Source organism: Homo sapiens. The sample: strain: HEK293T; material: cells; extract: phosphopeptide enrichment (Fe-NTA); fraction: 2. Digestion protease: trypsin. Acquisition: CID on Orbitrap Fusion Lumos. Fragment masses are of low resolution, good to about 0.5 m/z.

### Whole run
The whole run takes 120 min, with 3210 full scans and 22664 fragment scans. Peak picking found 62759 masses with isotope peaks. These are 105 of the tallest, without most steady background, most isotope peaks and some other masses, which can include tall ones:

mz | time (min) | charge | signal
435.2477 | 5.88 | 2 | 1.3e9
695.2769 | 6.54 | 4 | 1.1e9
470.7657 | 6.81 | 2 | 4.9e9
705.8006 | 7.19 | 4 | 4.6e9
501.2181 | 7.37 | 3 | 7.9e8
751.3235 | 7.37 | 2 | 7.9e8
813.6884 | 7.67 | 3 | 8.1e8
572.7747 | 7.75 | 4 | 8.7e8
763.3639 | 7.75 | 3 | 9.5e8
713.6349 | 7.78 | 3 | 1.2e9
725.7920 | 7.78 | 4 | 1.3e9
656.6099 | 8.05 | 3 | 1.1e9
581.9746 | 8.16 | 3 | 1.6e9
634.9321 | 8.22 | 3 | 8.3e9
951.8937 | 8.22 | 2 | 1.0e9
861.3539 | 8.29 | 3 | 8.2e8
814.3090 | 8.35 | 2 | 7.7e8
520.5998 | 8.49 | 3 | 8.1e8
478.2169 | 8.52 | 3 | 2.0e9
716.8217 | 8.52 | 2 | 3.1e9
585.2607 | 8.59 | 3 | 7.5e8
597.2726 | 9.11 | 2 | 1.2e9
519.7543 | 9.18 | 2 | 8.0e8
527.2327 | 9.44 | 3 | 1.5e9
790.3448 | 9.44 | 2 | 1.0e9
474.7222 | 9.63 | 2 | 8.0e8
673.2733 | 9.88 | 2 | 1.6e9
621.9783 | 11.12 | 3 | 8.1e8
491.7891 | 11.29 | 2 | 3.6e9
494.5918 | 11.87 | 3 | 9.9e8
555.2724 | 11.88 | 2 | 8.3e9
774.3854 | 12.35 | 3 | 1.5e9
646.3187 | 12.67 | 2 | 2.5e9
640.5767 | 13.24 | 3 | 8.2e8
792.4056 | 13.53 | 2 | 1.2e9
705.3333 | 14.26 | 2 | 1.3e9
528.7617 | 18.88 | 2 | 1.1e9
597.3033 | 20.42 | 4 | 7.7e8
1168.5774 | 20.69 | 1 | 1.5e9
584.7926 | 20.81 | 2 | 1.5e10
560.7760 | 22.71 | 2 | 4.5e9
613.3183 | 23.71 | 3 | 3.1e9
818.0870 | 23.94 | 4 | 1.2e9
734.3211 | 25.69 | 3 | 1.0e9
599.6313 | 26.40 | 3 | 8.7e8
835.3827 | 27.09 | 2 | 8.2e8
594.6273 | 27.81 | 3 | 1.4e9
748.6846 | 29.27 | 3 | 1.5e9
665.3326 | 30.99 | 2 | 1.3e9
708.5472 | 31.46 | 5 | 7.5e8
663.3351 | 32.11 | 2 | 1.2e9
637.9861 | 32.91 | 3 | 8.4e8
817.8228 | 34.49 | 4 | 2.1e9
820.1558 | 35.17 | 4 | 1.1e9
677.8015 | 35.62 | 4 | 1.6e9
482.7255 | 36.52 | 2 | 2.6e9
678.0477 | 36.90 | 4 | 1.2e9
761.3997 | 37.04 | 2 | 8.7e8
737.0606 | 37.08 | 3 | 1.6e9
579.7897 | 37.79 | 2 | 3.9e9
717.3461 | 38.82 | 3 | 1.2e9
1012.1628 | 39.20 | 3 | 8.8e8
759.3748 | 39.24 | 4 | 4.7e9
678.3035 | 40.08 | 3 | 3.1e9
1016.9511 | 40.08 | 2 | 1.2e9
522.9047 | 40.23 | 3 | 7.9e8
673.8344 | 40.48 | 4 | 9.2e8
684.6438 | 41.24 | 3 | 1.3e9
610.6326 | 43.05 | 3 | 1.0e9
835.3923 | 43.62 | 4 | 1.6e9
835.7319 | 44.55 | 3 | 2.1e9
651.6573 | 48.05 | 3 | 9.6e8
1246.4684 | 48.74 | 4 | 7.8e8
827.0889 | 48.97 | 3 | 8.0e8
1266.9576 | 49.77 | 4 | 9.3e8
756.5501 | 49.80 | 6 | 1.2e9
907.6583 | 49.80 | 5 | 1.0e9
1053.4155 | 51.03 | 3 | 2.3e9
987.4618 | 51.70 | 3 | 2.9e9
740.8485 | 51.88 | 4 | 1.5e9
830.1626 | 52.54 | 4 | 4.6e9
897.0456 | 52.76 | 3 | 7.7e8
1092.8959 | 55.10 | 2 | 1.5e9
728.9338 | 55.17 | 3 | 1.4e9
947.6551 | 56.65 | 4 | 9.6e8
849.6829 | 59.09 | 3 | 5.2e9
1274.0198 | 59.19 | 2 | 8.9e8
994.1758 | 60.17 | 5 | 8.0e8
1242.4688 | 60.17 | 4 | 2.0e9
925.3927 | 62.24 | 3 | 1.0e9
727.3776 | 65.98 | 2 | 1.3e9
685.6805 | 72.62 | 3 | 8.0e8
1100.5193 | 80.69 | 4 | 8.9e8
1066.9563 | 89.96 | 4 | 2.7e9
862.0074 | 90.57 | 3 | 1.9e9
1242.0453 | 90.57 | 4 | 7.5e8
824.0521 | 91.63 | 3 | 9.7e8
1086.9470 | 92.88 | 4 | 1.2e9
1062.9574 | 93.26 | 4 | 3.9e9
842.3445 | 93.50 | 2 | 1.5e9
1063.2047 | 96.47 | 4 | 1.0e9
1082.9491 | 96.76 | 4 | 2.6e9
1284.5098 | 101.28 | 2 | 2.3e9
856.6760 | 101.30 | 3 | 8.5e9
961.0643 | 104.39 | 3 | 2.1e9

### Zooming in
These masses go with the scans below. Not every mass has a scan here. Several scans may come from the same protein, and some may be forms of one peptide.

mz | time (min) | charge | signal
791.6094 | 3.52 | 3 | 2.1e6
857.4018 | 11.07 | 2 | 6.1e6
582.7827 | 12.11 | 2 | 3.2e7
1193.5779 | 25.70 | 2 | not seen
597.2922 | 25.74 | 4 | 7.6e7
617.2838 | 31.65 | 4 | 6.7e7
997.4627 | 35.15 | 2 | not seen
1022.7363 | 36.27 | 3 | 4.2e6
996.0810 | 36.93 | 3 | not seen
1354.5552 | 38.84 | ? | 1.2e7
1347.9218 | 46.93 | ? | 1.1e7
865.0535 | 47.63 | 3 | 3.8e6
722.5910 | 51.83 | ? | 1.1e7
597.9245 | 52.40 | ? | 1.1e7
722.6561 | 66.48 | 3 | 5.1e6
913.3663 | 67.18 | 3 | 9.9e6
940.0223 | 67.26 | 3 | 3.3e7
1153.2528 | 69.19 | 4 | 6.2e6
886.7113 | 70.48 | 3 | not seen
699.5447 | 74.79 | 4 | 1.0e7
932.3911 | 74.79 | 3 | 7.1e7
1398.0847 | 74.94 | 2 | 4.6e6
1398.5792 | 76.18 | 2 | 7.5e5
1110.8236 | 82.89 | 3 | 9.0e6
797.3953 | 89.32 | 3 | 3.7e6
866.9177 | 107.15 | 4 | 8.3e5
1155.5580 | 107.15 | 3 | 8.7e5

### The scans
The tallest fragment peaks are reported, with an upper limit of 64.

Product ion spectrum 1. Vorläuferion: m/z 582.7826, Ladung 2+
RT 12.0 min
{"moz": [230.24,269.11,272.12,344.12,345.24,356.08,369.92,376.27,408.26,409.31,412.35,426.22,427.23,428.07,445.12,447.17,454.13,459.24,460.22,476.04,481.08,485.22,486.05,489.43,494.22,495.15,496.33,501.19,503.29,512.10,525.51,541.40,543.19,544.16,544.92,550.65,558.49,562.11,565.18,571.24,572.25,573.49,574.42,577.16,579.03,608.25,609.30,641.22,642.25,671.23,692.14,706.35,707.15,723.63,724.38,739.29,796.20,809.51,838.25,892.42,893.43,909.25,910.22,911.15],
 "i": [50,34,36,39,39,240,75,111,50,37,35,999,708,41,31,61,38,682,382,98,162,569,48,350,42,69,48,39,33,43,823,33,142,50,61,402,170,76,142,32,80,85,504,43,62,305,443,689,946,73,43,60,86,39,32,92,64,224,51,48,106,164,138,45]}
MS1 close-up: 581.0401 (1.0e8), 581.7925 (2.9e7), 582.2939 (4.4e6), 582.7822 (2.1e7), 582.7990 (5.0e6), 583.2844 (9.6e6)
Fragment assignments: 426.22: y4, 706.35: y6 +IS(+79.97), 344.12: b1 +(+229.16)-N, 459.24: b2 +D, 572.25: b3 +I, 739.29: b4 +S(+79.97), 495.15: y5-H3PO4, 608.25: y6-H3PO4, 641.22: b4-H3PO4, 892.42: b7-H3PO4
ID: (+229.16)-NDIS(+79.97)PPGR
Confidence: 0.70

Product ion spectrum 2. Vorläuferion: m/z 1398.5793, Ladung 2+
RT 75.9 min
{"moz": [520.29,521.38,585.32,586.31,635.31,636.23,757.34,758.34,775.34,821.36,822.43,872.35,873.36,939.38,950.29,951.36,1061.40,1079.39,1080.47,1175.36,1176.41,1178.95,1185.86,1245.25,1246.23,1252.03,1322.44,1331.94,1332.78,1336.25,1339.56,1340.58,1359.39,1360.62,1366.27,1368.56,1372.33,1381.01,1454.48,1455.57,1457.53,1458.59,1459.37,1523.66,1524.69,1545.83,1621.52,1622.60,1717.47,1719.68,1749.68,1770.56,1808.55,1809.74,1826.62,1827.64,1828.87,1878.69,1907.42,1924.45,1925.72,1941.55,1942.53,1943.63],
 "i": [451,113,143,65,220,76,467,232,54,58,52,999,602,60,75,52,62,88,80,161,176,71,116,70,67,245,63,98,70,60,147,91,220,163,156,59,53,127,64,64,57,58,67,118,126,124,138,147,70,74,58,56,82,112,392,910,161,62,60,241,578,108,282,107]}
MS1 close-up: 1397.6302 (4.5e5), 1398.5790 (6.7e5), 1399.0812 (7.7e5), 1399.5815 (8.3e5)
Fragment assignments: 520.29: y3 +GSK(+229.16), 635.31: y4 +D, 821.36: y6 +AD, 950.29: y7 +E, 1079.39: y8 +E, 1339.56: y10 +ME, 1454.48: y11 +D, 1621.52: y12 +S(+79.97), 585.32: b3 +(+229.16)-ILE, 757.34: b5 +GD, 872.35: b6 +N(+0.98), 1175.36: b9 +GMD, 1457.53: b11 +S(+79.97)D, 1717.47: b13 +ME, 1061.40: y8-H2O, 1322.44: y10-NH3, 1523.66: y12-H3PO4, 1719.68: y13-NH3, 1826.62: y15-H3PO4, 1941.55: y16-H3PO4, 1359.39: b11-H3PO4, 521.38: y3 M+1, 586.31: b3 M+1, 636.23: y4 M+1, 758.34: b5 M+1, 873.36: b6 M+1, 951.36: y7 M+1, 1340.58: y10 M+1, 1455.57: y11 M+1, 1458.59: b11 M+1, 1524.69: y12-H3PO4 M+1, 1622.60: y12 M+1
ID: (+229.16)-ILEGDN(+0.98)GMDS(+79.97)DMEEEADDGSK(+229.16)
Confidence: 0.90

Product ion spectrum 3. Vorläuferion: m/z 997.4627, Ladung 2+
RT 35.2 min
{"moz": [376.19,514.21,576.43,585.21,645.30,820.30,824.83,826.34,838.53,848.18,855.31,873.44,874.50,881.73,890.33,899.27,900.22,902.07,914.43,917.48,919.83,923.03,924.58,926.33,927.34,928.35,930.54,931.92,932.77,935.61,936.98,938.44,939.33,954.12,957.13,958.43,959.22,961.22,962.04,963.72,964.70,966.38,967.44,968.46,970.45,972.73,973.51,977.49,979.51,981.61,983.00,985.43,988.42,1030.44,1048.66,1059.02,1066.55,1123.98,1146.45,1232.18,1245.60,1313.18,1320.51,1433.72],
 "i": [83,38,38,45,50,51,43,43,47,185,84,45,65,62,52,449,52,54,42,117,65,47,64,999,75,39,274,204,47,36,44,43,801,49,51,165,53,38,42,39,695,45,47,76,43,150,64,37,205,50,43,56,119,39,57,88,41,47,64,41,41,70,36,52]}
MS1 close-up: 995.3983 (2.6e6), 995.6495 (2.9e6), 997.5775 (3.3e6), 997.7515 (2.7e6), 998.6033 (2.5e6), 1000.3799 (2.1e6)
Fragment assignments: 376.19: y1 +K(+229.16), 576.43: y3 +IS, 958.43: y6 +NTS(+79.97), 1146.45: y8 +TS, 848.18: b5, 645.30: y4-H3PO4, 826.34: y5-H2O, 1048.66: y8-H3PO4, 585.21: b3-NH3, 1320.51: b10-H3PO4, 1433.72: b11-H3PO4, 820.30: a5, 988.42: parent-H2O(2+)
ID: (+229.16)-EENMDTSNTS(+79.97)ISK(+229.16)
Confidence: 0.70
Could also be: (+229.16)-EENMDTSNTSIS(+79.97)K(+229.16) 0.10; (+229.16)-EENMDTSNT(+79.97)SISK(+229.16) 0.05

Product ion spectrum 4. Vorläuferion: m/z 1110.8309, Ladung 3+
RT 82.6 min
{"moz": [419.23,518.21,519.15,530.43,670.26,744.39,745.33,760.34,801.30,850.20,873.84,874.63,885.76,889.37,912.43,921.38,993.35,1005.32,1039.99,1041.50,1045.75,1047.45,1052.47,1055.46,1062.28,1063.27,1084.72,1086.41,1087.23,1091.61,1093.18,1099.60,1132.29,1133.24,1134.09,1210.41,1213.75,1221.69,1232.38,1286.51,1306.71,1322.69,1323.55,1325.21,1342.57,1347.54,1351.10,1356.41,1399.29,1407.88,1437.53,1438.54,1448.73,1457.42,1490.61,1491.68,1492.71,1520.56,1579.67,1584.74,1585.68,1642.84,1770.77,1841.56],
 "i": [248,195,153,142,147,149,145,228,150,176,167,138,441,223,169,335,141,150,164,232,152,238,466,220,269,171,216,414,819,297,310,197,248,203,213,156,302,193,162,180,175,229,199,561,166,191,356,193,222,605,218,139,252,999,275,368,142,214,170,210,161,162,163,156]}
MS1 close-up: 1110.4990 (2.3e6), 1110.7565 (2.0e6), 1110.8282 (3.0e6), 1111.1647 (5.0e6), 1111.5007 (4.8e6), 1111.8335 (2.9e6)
Fragment assignments: 419.23: y3 +DER, 518.21: y4 +V, 760.34: y6 +EI, 889.37: y7 +E, 1490.61: y13, 873.84: y17(2+), 1005.32: y19(2+) +DF, 1322.69: b10, 1437.53: b11 +D, 1584.74: b12 +F, 850.20: b14(2+) +GG, 885.76: b15(2+) +A, 921.38: b16(2+) +A, 993.35: b18(2+) +GS, 1221.69: b22(2+), 1286.51: b23(2+) +E, 1491.68: y28-H2O(2+), 1041.50: b19-H2O(2+), 1407.88: b26-H3PO4(2+), 670.26: b5-H3PO4 or b11-H3PO4(2+), 1052.47: a8 or y20-H2O(2+), 1323.55: b10 M+1, 1438.54: b11 M+1, 1585.68: b12 M+1
ID: (+229.16)-TAQAS(+79.97)PNTELDFGGAAGSDVDQEEIVDER
Confidence: 0.85

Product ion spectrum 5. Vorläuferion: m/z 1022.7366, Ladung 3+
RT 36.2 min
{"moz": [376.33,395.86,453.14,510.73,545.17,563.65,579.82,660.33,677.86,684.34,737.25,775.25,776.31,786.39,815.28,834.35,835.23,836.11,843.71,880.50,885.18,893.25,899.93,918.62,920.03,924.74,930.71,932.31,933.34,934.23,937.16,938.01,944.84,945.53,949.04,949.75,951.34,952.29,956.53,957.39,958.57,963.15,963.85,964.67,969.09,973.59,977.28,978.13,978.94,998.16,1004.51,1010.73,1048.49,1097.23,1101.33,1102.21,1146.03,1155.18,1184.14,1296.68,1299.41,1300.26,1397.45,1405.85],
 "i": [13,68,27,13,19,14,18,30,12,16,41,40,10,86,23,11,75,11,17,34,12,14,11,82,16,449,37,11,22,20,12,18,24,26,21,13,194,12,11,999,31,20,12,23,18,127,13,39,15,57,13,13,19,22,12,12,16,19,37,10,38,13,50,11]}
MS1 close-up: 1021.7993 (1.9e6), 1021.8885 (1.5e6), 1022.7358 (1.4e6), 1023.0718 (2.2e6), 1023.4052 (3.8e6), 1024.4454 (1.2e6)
Fragment assignments: 395.86: y3(2+) +GK(+229.16)K(+229.16), 660.33: b4, 775.25: b5 +D, 1397.45: b9, 786.39: y10-H3PO4(2+), 1299.41: b9-H3PO4, 776.31: b5 M+1, 1300.26: b9-H3PO4 M+1
ID: (+229.16)-EGEDDYYT(+79.97)DGEES(+79.97)S(+79.97)DDGK(+229.16)K(+229.16)
Confidence: 0.90

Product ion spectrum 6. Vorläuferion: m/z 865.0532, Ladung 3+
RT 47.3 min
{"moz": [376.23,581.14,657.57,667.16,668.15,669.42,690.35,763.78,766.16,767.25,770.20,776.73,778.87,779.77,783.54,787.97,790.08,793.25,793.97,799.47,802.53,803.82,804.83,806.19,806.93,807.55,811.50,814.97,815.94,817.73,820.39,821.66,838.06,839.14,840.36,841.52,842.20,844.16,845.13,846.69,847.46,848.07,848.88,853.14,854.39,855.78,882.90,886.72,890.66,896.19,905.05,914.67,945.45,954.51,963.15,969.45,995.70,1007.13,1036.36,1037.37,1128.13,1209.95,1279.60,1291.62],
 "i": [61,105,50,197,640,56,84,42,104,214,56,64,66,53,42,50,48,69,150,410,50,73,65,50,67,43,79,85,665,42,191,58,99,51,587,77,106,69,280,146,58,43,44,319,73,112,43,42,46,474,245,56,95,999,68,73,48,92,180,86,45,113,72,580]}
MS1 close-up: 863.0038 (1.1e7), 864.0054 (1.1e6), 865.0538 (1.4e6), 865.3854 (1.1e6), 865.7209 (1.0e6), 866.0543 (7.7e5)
Fragment assignments: 581.14: y4, 668.15: y5 +S, 767.25: y6 +V, 969.45: y8 +TT, 840.36: b5, 1036.36: b7 +PV, 1279.60: b10 +GGE, 1007.13: b17(2+), 1209.95: b20(2+) +QN(+0.98)Y, 763.78: b13-H3PO4(2+), 803.82: b13-H2O(2+), 905.05: b15-H2O(2+), 954.51: b16-H2O(2+), 841.52: b5 M+1, 1037.37: b7 M+1
ID: (+229.16)-QIDS(+79.97)SPVGGETDETTVSQN(+0.98)YR
Confidence: 0.20
Could also be: (+229.16)-QIDS(+79.97)SPVGGETDETTVSQ(+0.98)NYR 0.10

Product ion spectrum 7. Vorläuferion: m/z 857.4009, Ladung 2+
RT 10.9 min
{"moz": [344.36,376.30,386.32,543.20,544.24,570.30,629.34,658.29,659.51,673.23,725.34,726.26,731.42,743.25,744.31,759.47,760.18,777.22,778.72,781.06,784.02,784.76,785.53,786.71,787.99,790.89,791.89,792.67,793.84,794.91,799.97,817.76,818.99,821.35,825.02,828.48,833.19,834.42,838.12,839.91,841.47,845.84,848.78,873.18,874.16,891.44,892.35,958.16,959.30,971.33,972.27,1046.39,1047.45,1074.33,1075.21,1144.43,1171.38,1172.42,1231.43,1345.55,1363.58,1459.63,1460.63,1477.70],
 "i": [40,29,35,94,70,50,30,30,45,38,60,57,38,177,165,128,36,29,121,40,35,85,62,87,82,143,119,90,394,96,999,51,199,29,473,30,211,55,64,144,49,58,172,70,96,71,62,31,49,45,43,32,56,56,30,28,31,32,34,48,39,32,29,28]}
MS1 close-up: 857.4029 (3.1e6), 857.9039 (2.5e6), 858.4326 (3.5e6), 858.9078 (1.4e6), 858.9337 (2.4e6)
Fragment assignments: 543.20: y5, 743.25: y7 +AE, 386.32: b1 +(+229.16)-R, 971.33: b6, 1171.38: b8 +AE, 725.34: y7-H2O, 841.47: y8-NH3, 1144.43: y11-NH3, 629.34: b4-H3PO4, 828.48: a5
ID: (+229.16)-RS(+79.97)SSEDAESLAPR
Confidence: 0.50
Could also be: (+229.16)-RSS(+79.97)SEDAESLAPR 0.35; (+229.16)-RSSS(+79.97)EDAESLAPR 0.05

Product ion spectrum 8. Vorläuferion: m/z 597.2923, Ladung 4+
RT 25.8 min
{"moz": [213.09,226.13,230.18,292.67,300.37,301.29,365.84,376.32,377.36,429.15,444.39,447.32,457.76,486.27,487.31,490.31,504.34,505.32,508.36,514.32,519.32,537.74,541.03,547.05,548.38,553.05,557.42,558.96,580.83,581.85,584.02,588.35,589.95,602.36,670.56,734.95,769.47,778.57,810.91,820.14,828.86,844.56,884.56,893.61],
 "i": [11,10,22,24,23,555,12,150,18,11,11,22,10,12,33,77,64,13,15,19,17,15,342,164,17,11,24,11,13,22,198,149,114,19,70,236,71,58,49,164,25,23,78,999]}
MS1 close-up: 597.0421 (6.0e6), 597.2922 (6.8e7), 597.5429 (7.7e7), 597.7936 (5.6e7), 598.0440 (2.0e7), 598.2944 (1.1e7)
Fragment assignments: 376.32: y1 +K(+229.16), 504.34: y2 +Q, 301.29: y3(2+) +P, 670.56: b10(2+), 734.95: b11(2+) +E, 778.57: b12(2+) +S, 828.86: b13(2+) +T, 893.61: b14(2+) +E, 487.31: y2-NH3, 769.47: b12-H2O(2+), 820.14: b13-H2O(2+), 844.56: b14-H3PO4(2+), 884.56: b14-H2O(2+), 377.36: y1 M+1, 505.32: y2 M+1
ID: (+229.16)-SRPTSEGS(+79.97)DIESTEPQK(+229.16)
Confidence: 0.80
Could also be: (+229.16)-SRPTSEGSDIES(+79.97)TEPQK(+229.16) 0.10; (+229.16)-SRPTS(+79.97)EGSDIESTEPQK(+229.16) 0.05

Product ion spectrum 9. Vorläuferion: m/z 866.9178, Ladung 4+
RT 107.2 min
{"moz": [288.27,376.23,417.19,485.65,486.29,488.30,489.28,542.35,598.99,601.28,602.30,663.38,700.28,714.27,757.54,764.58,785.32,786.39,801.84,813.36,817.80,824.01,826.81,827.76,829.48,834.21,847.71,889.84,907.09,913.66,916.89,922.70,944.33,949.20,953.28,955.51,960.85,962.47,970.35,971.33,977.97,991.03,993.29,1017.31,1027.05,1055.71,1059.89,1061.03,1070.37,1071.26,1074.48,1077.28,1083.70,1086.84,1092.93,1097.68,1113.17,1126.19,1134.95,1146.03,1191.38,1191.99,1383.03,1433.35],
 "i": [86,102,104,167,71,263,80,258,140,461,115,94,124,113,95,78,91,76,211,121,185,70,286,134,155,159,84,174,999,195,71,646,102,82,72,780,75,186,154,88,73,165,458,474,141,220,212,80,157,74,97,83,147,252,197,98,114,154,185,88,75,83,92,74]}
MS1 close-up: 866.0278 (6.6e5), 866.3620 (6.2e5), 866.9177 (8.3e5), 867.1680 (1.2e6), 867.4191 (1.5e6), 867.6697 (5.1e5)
Fragment assignments: 288.27: y2 +LR, 417.19: y3 +E, 700.28: y6 +VLA, 829.48: y7 +E, 944.33: y8 +D, 962.47: y16(2+), 1027.05: y17(2+) +E, 1070.37: y18(2+) +S, 1134.95: y19(2+) +E, 1191.99: y20(2+) +L, 993.29: y26(3+), 785.32: b5, 1083.70: b8 +QGL, 907.09: b14(2+), 991.03: b16(2+) +PA, 1113.17: b18(2+) +ED, 1383.03: b22(2+), 977.97: y17-H3PO4(2+), 1126.19: y19-H2O(2+), 488.30: y4 or b2, 601.28: y5 or b3, 714.27: b4 or y18(3+), 913.66: b6 or y16-H3PO4(2+), 955.51: b15(2+) or y25(3+)
ID: (+229.16)-EELIAQGLLESEDRPAEDS(+79.97)EDEVLAELR
Confidence: 0.99

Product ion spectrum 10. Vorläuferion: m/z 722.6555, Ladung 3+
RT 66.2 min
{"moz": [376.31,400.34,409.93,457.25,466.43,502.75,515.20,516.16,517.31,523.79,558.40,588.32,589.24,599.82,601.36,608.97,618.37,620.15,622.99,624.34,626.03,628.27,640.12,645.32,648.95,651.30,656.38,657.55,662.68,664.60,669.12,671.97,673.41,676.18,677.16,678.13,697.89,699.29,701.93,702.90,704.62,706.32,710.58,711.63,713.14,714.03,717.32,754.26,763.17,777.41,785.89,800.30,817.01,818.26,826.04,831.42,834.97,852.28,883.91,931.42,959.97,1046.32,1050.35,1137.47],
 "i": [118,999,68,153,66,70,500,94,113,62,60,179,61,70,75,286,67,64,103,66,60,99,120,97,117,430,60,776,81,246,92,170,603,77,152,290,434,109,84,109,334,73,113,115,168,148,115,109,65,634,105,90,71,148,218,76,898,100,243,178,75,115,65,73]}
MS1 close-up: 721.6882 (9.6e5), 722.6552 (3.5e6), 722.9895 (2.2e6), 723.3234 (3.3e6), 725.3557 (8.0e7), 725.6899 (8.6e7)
Fragment assignments: 400.34: y3 +PQR, 515.20: y4 +D, 628.27: y5 +L, 852.28: y7 +GS(+79.97), 618.37: y10(2+) +DS(+79.97)T, 517.31: b3 +(+229.16)-SSL, 588.32: b4 +A, 717.32: b5 +E, 818.26: b6 +T, 931.42: b7 +L, 1046.32: b8 +D, 523.79: b8(2+), 657.55: b10(2+) +S(+79.97)T, 754.26: y7-H3PO4, 1137.47: y10-H3PO4, 626.03: y11-H3PO4(2+), 676.18: y12-H3PO4(2+), 699.29: b5-H2O, 800.30: b6-H2O, 558.40: b9-H3PO4(2+), 608.97: b10-H3PO4(2+), 648.95: b10-H2O(2+), 777.41: b13-H3PO4(2+), 834.97: b14-H3PO4(2+), 376.31: a2, 883.91: b14(2+) or b15-H3PO4(2+), 516.16: y4 M+1, 589.24: b4 M+1
ID: (+229.16)-SSLAETLDS(+79.97)TGS(+79.97)LDPQR
Confidence: 0.80
Could also be: (+229.16)-SSLAETLDST(+79.97)GS(+79.97)LDPQR 0.10; (+229.16)-SSLAETLDS(+79.97)T(+79.97)GSLDPQR 0.10

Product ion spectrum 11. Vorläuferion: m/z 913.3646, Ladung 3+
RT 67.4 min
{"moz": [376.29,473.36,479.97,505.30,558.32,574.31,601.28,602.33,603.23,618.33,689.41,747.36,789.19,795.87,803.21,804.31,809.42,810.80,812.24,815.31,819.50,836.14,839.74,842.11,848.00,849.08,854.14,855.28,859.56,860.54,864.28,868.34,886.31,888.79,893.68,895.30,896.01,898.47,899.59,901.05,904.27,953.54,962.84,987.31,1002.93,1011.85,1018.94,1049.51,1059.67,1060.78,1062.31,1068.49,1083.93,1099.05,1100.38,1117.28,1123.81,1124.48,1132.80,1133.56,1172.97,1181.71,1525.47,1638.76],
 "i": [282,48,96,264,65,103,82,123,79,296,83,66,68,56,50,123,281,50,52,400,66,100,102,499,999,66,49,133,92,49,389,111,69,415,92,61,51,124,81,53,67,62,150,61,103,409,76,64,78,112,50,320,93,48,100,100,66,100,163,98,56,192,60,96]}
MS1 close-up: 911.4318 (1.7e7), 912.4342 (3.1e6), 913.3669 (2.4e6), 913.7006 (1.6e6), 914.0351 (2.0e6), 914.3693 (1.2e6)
Fragment assignments: 376.29: y1 +K(+229.16), 505.30: y2 +E, 618.33: y3 +L, 747.36: y4 +E, 804.31: y5 +G, 1100.38: y7 +S(+79.97)E, 789.19: b5, 904.27: b6 +D, 1525.47: b11, 1638.76: b12 +L, 1060.78: b16(2+), 1117.28: b17(2+) +L, 1181.71: b18(2+) +E, 601.28: y3-NH3, 558.32: y8-H3PO4(2+), 886.31: b6-H2O, 810.80: b12-H2O(2+), 854.14: b13-H3PO4(2+), 1011.85: b16-H3PO4(2+), 1132.80: b18-H3PO4(2+), 1172.97: b18-H2O(2+), 1068.49: y15(2+) or b17-H3PO4(2+)
ID: (+229.16)-DSGNWDTS(+79.97)GS(+79.97)ELS(+79.97)EGELEK(+229.16)
Confidence: 0.30
Could also be: (+229.16)-DSGNWDT(+79.97)S(+79.97)GS(+79.97)ELSEGELEK(+229.16) 0.25; (+229.16)-DSGNWDT(+79.97)S(+79.97)GSELS(+79.97)EGELEK(+229.16) 0.20; (+229.16)-DSGNWDT(+79.97)SGS(+79.97)ELS(+79.97)EGELEK(+229.16) 0.15

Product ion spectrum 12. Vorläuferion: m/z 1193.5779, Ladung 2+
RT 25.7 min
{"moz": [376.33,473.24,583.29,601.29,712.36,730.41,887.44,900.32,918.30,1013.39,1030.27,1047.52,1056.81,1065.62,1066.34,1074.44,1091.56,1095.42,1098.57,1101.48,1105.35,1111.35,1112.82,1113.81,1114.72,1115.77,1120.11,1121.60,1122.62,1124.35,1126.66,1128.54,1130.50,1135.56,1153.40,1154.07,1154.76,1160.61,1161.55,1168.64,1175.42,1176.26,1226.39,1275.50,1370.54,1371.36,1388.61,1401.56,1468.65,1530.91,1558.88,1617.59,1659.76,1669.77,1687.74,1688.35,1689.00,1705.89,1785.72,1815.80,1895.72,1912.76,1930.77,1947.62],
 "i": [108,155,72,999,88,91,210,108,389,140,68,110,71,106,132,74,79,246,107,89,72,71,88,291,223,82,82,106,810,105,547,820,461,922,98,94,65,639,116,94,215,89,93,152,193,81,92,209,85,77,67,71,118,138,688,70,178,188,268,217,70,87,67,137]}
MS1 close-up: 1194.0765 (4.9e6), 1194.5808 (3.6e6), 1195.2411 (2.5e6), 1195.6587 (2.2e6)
Fragment assignments: 376.33: y1 +K(+229.16), 601.29: y3 +PQ, 730.41: y4 +E, 918.30: y6 +ST, 1047.52: y7 +E, 1160.61: y8 +I, 1275.50: y9 +D, 473.24: b2 +(+229.16)-SR, 887.44: b6, 1111.35: b8 +GS(+79.97), 1226.39: b9 +D, 1468.65: b11 +IE, 1785.72: b14 +STE, 583.29: y3-H2O, 712.36: y4-H2O, 1401.56: y11-H3PO4, 1617.59: y13-H3PO4, 1815.80: y15-H3PO4, 1895.72: y15-H2O, 1013.39: b8-H3PO4, 1128.54: b9-H3PO4, 1370.54: b11-H3PO4, 1558.88: b13-H3PO4, 1687.74: b14-H3PO4, 1912.76: b16-H3PO4, 1161.55: y8 M+1, 1371.36: b11-H3PO4 M+1
ID: (+229.16)-SRPTSEGS(+79.97)DIESTEPQK(+229.16)
Confidence: 0.98

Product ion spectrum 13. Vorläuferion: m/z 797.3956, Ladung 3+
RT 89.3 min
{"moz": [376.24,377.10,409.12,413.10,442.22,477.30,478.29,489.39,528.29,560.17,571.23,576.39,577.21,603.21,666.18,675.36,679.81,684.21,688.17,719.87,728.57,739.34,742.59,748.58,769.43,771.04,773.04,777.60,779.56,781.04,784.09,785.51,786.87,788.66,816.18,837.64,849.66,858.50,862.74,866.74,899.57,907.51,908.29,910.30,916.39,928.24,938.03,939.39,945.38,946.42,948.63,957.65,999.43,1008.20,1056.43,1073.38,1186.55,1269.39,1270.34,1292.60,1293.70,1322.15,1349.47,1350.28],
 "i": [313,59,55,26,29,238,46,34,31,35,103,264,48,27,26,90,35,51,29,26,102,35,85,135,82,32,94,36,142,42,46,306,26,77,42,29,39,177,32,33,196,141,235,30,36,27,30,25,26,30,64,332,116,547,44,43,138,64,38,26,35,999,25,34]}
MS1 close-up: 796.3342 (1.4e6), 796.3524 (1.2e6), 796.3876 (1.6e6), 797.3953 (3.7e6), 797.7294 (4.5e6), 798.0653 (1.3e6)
Fragment assignments: 376.24: y1 +K(+229.16), 477.30: y2 +T, 576.39: y3 +V, 675.36: y4 +V, 788.66: y5 +L, 560.17: b5, 688.17: b6 +Q, 945.38: b8 +QE, 1073.38: b9 +Q, 679.81: b12(2+) +TIA, 858.50: b15(2+) +EDL, 908.29: b16(2+) +V, 957.65: b17(2+) +V, 1008.20: b18(2+) +T, 413.10: b4-H2O, 999.43: b18-H2O(2+) or b18-NH3(2+), 377.10: y1 M+1, 478.29: y2 M+1, 577.21: y3 M+1
ID: (+42.01)-SGEDEQQEQTIAEDLVVTK(+229.16)
Confidence: 0.99

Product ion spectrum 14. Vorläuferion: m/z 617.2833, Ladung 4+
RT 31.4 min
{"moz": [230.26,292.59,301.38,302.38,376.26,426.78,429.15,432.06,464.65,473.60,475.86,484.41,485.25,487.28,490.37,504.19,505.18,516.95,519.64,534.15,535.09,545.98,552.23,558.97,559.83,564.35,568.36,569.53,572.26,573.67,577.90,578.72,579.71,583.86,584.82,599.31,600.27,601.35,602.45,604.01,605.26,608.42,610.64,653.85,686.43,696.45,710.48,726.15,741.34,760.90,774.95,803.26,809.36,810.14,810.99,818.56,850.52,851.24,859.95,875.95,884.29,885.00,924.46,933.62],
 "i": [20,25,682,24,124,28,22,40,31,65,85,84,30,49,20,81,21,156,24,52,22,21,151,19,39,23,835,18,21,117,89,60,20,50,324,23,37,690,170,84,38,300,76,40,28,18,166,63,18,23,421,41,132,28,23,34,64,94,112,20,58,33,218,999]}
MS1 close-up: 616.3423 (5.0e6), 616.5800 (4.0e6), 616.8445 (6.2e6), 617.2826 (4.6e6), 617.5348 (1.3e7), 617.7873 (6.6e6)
Fragment assignments: 376.26: y1 +K(+229.16), 504.19: y2 +Q, 601.35: y3 +P, 301.38: y3(2+), 484.41: b6(2+), 653.85: b9(2+) +GS(+79.97)D, 710.48: b10(2+) +I, 774.95: b11(2+) +E, 933.62: b14(2+) +STE, 487.28: y2-NH3, 552.23: b3-H2O, 726.15: b11-H3PO4(2+), 809.36: b12-H2O(2+), 859.95: b13-H2O(2+), 884.29: b14-H3PO4(2+), 924.46: b14-H2O(2+), 505.18: y2 M+1, 602.45: y3 M+1
ID: (+229.16)-SRPTS(+79.97)EGS(+79.97)DIESTEPQK(+229.16)
Confidence: 0.45
Could also be: (+229.16)-SRPT(+79.97)SEGS(+79.97)DIESTEPQK(+229.16) 0.20; (+229.16)-S(+79.97)RPTSEGS(+79.97)DIESTEPQK(+229.16) 0.20

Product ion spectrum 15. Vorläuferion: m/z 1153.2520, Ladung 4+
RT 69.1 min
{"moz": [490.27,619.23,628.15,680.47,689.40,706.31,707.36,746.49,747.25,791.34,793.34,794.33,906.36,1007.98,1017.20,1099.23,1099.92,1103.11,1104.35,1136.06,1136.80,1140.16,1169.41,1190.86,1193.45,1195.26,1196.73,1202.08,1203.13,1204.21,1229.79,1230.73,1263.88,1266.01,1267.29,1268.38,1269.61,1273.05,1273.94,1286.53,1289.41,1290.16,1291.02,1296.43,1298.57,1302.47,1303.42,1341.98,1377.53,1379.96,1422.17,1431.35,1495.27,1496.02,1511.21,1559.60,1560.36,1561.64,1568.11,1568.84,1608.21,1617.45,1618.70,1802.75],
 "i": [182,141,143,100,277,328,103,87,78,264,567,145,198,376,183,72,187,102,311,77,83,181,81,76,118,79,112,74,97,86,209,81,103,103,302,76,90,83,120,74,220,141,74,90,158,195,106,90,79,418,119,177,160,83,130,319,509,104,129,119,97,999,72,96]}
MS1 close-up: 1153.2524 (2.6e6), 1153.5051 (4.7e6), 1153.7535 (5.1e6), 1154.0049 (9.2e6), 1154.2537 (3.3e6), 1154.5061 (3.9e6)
Fragment assignments: 490.27: y2 +NK(+229.16), 619.23: y3 +E, 706.31: y4 +S, 793.34: y5 +S, 906.36: y6 +L, 1193.45: y9 +GET, 1377.53: y11 +PS, 1007.98: y16(2+), 1266.01: y19(2+) +ASK(+229.16), 1273.94: y30(3+), 628.15: b4, 791.34: b5 +Y, 1017.20: b7 +PE, 1302.47: b10 +EGV, 1431.35: b11 +E, 1560.36: b12 +E, 1298.57: b19(2+), 1379.96: b20(2+) +Y, 1495.27: b22(2+) +TE, 1559.60: b23(2+) +E, 1617.45: b24(2+) +D, 1289.41: b19-H2O(2+), 1568.11: b24-H3PO4(2+), 1608.21: b24-H2O(2+), 707.36: y4 M+1, 794.33: y5 M+1, 1303.42: b10 M+1
ID: (+229.16)-GPEDYPEEGVEES(+79.97)S(+79.97)GEASK(+229.16)YTEEDPSGETLSSENK(+229.16)
Confidence: 0.40
Could also be: (+229.16)-GPEDYPEEGVEESS(+79.97)GEAS(+79.97)K(+229.16)YTEEDPSGETLSSENK(+229.16) 0.20; (+229.16)-GPEDYPEEGVEES(+79.97)SGEAS(+79.97)K(+229.16)YTEEDPSGETLSSENK(+229.16) 0.20; (+229.16)-GPEDYPEEGVEESSGEAS(+79.97)K(+229.16)YT(+79.97)EEDPSGETLSSENK(+229.16) 0.05

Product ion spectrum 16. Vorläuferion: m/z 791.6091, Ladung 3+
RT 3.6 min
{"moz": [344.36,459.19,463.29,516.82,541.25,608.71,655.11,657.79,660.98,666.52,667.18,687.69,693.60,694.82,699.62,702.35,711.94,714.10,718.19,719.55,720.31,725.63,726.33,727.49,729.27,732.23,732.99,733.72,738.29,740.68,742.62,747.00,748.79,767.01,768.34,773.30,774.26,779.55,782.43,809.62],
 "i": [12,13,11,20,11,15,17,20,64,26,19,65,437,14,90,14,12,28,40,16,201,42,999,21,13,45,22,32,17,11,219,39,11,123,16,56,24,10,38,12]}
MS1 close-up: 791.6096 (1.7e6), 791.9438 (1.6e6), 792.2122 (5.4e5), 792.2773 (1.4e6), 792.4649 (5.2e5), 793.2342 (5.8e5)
Fragment assignments: no assignments
ID: unassigned

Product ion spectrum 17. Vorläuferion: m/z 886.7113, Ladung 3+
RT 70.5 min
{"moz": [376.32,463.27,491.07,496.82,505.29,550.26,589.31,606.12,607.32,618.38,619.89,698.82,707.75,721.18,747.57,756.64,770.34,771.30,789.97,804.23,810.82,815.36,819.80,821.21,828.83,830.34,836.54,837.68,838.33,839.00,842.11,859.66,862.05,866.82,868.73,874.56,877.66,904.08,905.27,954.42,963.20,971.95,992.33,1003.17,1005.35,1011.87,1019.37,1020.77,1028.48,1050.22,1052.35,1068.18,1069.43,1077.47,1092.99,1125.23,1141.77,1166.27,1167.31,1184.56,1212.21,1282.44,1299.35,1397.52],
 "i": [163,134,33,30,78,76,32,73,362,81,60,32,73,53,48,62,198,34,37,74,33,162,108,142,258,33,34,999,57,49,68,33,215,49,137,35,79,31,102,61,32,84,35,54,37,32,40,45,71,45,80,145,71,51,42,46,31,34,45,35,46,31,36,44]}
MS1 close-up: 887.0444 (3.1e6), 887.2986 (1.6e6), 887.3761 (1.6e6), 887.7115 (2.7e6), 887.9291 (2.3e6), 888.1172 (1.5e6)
Fragment assignments: 376.32: y1 +K(+229.16), 505.29: y2 +E, 618.38: y3 +L, 747.57: y4 +E, 1005.35: b7, 698.82: b10(2+) +S(+79.97)GS(+79.97), 819.80: b12(2+) +EL, 828.83: y13-H3PO4(2+), 868.73: y13-H2O(2+), 971.95: b16-H3PO4(2+), 1092.99: b18-H3PO4(2+)
ID: (+229.16)-DSGNWDTS(+79.97)GS(+79.97)ELSEGELEK(+229.16)
Confidence: 0.45
Could also be: (+229.16)-DSGNWDTS(+79.97)GSELS(+79.97)EGELEK(+229.16) 0.15; (+229.16)-DSGNWDT(+79.97)S(+79.97)GSELSEGELEK(+229.16) 0.10; (+229.16)-DS(+79.97)GNWDTS(+79.97)GSELSEGELEK(+229.16) 0.05

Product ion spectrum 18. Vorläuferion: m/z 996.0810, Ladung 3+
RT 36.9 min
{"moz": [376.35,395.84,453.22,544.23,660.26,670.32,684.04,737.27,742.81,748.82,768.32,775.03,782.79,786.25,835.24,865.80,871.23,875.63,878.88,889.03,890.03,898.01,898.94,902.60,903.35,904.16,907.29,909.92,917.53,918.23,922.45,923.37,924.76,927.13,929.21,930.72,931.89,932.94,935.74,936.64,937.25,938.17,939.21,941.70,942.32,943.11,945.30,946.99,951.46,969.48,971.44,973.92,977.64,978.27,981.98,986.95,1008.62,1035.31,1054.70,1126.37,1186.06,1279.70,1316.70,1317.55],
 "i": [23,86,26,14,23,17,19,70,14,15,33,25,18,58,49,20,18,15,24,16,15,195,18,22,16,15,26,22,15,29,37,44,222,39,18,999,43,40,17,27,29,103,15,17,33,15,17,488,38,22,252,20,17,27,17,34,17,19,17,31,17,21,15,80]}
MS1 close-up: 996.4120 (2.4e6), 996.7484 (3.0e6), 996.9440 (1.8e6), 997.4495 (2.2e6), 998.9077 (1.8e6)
Compared with scan 5, this peptide measures about 79.97 Da lighter. Recurring here: scan 5's b4 and y3(2+). Moved by the same mass: scan 5's b9 to 1317.55.
Fragment assignments: 376.35: y1 +K(+229.16), 395.84: y3(2+) +GK(+229.16), 835.24: y10(2+), 660.26: b4, 938.17: b6 +DY, 1317.55: b9 +YTD, 939.21: b6 M+1
ID: (+229.16)-EGEDDYYTDGEES(+79.97)S(+79.97)DDGK(+229.16)K(+229.16)
Confidence: 0.90

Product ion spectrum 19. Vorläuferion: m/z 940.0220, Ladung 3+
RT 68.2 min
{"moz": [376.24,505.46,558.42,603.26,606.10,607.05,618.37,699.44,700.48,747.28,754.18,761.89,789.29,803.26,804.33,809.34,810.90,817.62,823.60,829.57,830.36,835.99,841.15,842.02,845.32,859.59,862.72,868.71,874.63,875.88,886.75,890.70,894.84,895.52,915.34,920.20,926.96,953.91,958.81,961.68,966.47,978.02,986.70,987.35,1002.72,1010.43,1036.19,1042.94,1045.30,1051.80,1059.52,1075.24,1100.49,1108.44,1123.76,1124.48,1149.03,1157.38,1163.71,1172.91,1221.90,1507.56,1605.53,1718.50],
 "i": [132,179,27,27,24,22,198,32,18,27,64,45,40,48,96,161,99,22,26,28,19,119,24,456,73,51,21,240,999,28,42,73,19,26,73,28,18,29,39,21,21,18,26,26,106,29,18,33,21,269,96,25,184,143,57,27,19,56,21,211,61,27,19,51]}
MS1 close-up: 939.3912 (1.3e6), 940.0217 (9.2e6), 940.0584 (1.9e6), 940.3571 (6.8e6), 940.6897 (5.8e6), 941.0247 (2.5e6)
Fragment assignments: 376.24: y1 +K(+229.16), 505.46: y2 +E, 618.37: y3 +L, 804.33: y5 +GE, 1100.49: y7 +S(+79.97)E, 603.26: b4, 789.29: b5 +W, 1605.53: b11, 803.26: b11(2+), 1718.50: b12 +L, 1157.38: b17(2+), 1221.90: b18(2+) +E, 558.42: y8-H3PO4(2+), 966.47: y14-H3PO4(2+), 1059.52: y15-H3PO4(2+), 1507.56: b11-H3PO4, 754.18: b11-H3PO4(2+), 810.90: b12-H3PO4(2+), 958.81: b14-H3PO4(2+), 1051.80: b16-H3PO4(2+), 1172.91: b18-H3PO4(2+), 1108.44: y15(2+) or b17-H3PO4(2+)
ID: (+229.16)-DSGNWDT(+79.97)S(+79.97)GS(+79.97)ELS(+79.97)EGELEK(+229.16)
Confidence: 0.85

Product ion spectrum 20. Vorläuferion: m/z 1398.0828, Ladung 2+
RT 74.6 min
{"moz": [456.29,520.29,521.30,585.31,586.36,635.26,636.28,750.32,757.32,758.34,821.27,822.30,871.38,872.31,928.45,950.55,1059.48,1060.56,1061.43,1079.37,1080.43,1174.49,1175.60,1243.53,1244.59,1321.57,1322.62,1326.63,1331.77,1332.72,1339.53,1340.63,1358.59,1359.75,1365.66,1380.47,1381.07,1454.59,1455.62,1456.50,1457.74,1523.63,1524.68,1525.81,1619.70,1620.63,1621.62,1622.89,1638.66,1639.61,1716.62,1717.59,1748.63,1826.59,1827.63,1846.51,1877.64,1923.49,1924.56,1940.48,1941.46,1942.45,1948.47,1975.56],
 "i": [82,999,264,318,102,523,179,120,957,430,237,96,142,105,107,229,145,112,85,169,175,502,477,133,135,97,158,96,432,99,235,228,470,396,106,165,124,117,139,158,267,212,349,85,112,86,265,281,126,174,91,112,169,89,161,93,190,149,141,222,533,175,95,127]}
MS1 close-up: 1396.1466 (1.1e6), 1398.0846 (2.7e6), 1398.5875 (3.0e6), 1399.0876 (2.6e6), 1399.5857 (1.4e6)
Relative to scan 2, this peptide measures about 0.99 Da lighter. Recurring here: scan 2's y3, y4, y6, y7, y8, y10, y11 and y12.
Fragment assignments: 520.29: y3 +GSK(+229.16), 635.26: y4 +D, 750.32: y5 +D, 821.27: y6 +A, 950.55: y7 +E, 1079.37: y8 +E, 1339.53: y10 +ME, 1454.59: y11 +D, 1621.62: y12 +S(+79.97), 456.29: b2 +(+229.16)-IL, 585.31: b3 +E, 757.32: b5 +GD, 871.38: b6 +N, 928.45: b7 +G, 1059.48: b8 +M, 1174.49: b9 +D, 1456.50: b11 +S(+79.97)D, 1716.62: b13 +ME, 1321.57: y10-H2O, 1523.63: y12-H3PO4, 1638.66: y13-H3PO4, 1826.59: y15-H3PO4, 1243.53: b10-H3PO4, 1358.59: b11-H3PO4, 1827.63: b14-H2O, 521.30: y3 M+1, 586.36: b3 M+1, 636.28: y4 M+1, 758.34: b5 M+1, 822.30: y6 M+1, 1060.56: b8 M+1, 1340.63: y10 M+1, 1359.75: b11-H3PO4 M+1, 1717.59: b13 M+1
ID: (+229.16)-ILEGDNGMDS(+79.97)DMEEEADDGSK(+229.16)
Confidence: 0.99

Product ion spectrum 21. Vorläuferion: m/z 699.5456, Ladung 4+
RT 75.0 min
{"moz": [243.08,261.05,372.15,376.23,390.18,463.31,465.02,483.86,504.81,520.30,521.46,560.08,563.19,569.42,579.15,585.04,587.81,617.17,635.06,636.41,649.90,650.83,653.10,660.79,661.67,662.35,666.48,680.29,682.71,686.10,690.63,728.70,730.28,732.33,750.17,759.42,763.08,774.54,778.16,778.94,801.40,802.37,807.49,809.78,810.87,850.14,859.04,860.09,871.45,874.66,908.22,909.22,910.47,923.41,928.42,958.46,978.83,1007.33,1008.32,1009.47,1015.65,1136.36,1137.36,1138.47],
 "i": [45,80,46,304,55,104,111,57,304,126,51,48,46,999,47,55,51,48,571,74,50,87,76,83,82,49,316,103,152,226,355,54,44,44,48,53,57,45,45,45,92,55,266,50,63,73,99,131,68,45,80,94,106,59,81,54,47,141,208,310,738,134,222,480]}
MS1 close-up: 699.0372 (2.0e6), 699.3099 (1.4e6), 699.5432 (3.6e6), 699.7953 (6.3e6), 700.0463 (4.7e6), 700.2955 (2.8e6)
Same neutral mass as scan 20, in a different charge state and at about the same time. Recurring here: that scan's b6, b7, y3 and y4.
Fragment assignments: 376.23: y1 +K(+229.16), 463.31: y2 +S, 520.30: y3 +G, 635.06: y4 +D, 871.45: b6, 928.42: b7 +G, 465.02: b7(2+), 859.04: b13(2+), 923.41: b14(2+) +E, 1138.47: b18(2+), 732.33: y5-H2O, 910.47: b7-H2O, 680.29: b11-H3PO4(2+), 809.78: b13-H3PO4(2+), 521.46: y3 M+1
ID: (+229.16)-ILEGDNGMDS(+79.97)DMEEEADDGSK(+229.16)
Confidence: 0.90

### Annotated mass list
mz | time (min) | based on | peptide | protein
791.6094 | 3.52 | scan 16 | unassigned | -
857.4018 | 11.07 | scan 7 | (+229.16)-RS(+79.97)SSEDAESLAPR (site uncertain) | LARP7
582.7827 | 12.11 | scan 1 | (+229.16)-NDIS(+79.97)PPGR (uncertain) | ERCC6L, if the peptide is right
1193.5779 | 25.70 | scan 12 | (+229.16)-SRPTSEGS(+79.97)DIESTEPQK(+229.16) | LARP7
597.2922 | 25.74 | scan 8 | (+229.16)-SRPTSEGS(+79.97)DIESTEPQK(+229.16) (site uncertain) | LARP7
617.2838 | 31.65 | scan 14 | (+229.16)-SRPTS(+79.97)EGS(+79.97)DIESTEPQK(+229.16) (site uncertain) | LARP7
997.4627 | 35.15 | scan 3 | (+229.16)-EENMDTSNTS(+79.97)ISK(+229.16) (site uncertain) | LARP7
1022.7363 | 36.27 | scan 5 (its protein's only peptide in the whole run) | (+229.16)-EGEDDYYT(+79.97)DGEES(+79.97)S(+79.97)DDGK(+229.16)K(+229.16) | CFAP97 (rests on one peptide)
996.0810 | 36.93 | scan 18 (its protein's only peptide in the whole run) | (+229.16)-EGEDDYYTDGEES(+79.97)S(+79.97)DDGK(+229.16)K(+229.16) | CFAP97 (rests on one peptide)
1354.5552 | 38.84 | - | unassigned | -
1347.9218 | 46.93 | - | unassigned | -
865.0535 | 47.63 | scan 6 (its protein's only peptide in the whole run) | (+229.16)-QIDS(+79.97)SPVGGETDETTVSQN(+0.98)YR (only a guess) | SEC16A, if the peptide is right (rests on one peptide)
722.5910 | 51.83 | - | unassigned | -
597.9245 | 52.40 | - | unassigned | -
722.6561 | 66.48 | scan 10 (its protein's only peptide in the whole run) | (+229.16)-SSLAETLDS(+79.97)TGS(+79.97)LDPQR (site uncertain) | SLC23A2 (rests on one peptide)
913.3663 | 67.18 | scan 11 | (+229.16)-DSGNWDTS(+79.97)GS(+79.97)ELS(+79.97)EGELEK(+229.16) (site uncertain) | PRPF40A
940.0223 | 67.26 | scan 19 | (+229.16)-DSGNWDT(+79.97)S(+79.97)GS(+79.97)ELS(+79.97)EGELEK(+229.16) | PRPF40A
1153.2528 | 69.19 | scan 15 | (+229.16)-GPEDYPEEGVEES(+79.97)S(+79.97)GEASK(+229.16)YTEEDPSGETLSSENK(+229.16) (site uncertain) | ERCC6L
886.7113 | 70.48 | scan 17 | (+229.16)-DSGNWDTS(+79.97)GS(+79.97)ELSEGELEK(+229.16) (only a guess) | PRPF40A, if the peptide is right
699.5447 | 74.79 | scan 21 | (+229.16)-ILEGDNGMDS(+79.97)DMEEEADDGSK(+229.16) | CAAP1
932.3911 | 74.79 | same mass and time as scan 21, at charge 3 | (+229.16)-ILEGDNGMDS(+79.97)DMEEEADDGSK(+229.16) | CAAP1
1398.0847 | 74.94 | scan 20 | (+229.16)-ILEGDNGMDS(+79.97)DMEEEADDGSK(+229.16) | CAAP1
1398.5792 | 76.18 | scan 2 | (+229.16)-ILEGDN(+0.98)GMDS(+79.97)DMEEEADDGSK(+229.16) | CAAP1
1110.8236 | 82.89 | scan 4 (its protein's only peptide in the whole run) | (+229.16)-TAQAS(+79.97)PNTELDFGGAAGSDVDQEEIVDER | RNF14 (rests on one peptide)
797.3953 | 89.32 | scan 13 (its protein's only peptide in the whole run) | (+42.01)-SGEDEQQEQTIAEDLVVTK(+229.16) | PA2G4 (rests on one peptide)
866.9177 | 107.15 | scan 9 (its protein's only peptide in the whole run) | (+229.16)-EELIAQGLLESEDRPAEDS(+79.97)EDEVLAELR | TADA3 (rests on one peptide)
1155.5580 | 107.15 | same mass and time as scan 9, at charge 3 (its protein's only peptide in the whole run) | (+229.16)-EELIAQGLLESEDRPAEDS(+79.97)EDEVLAELR | TADA3 (rests on one peptide)

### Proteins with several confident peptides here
- Scans 3, 7, 8, 12 and 14: 3 peptides of La-related protein 7 (LARP7, Q4G0J3). These scans cover residues 238-250, 254-270 and 297-309 of its 582 residues.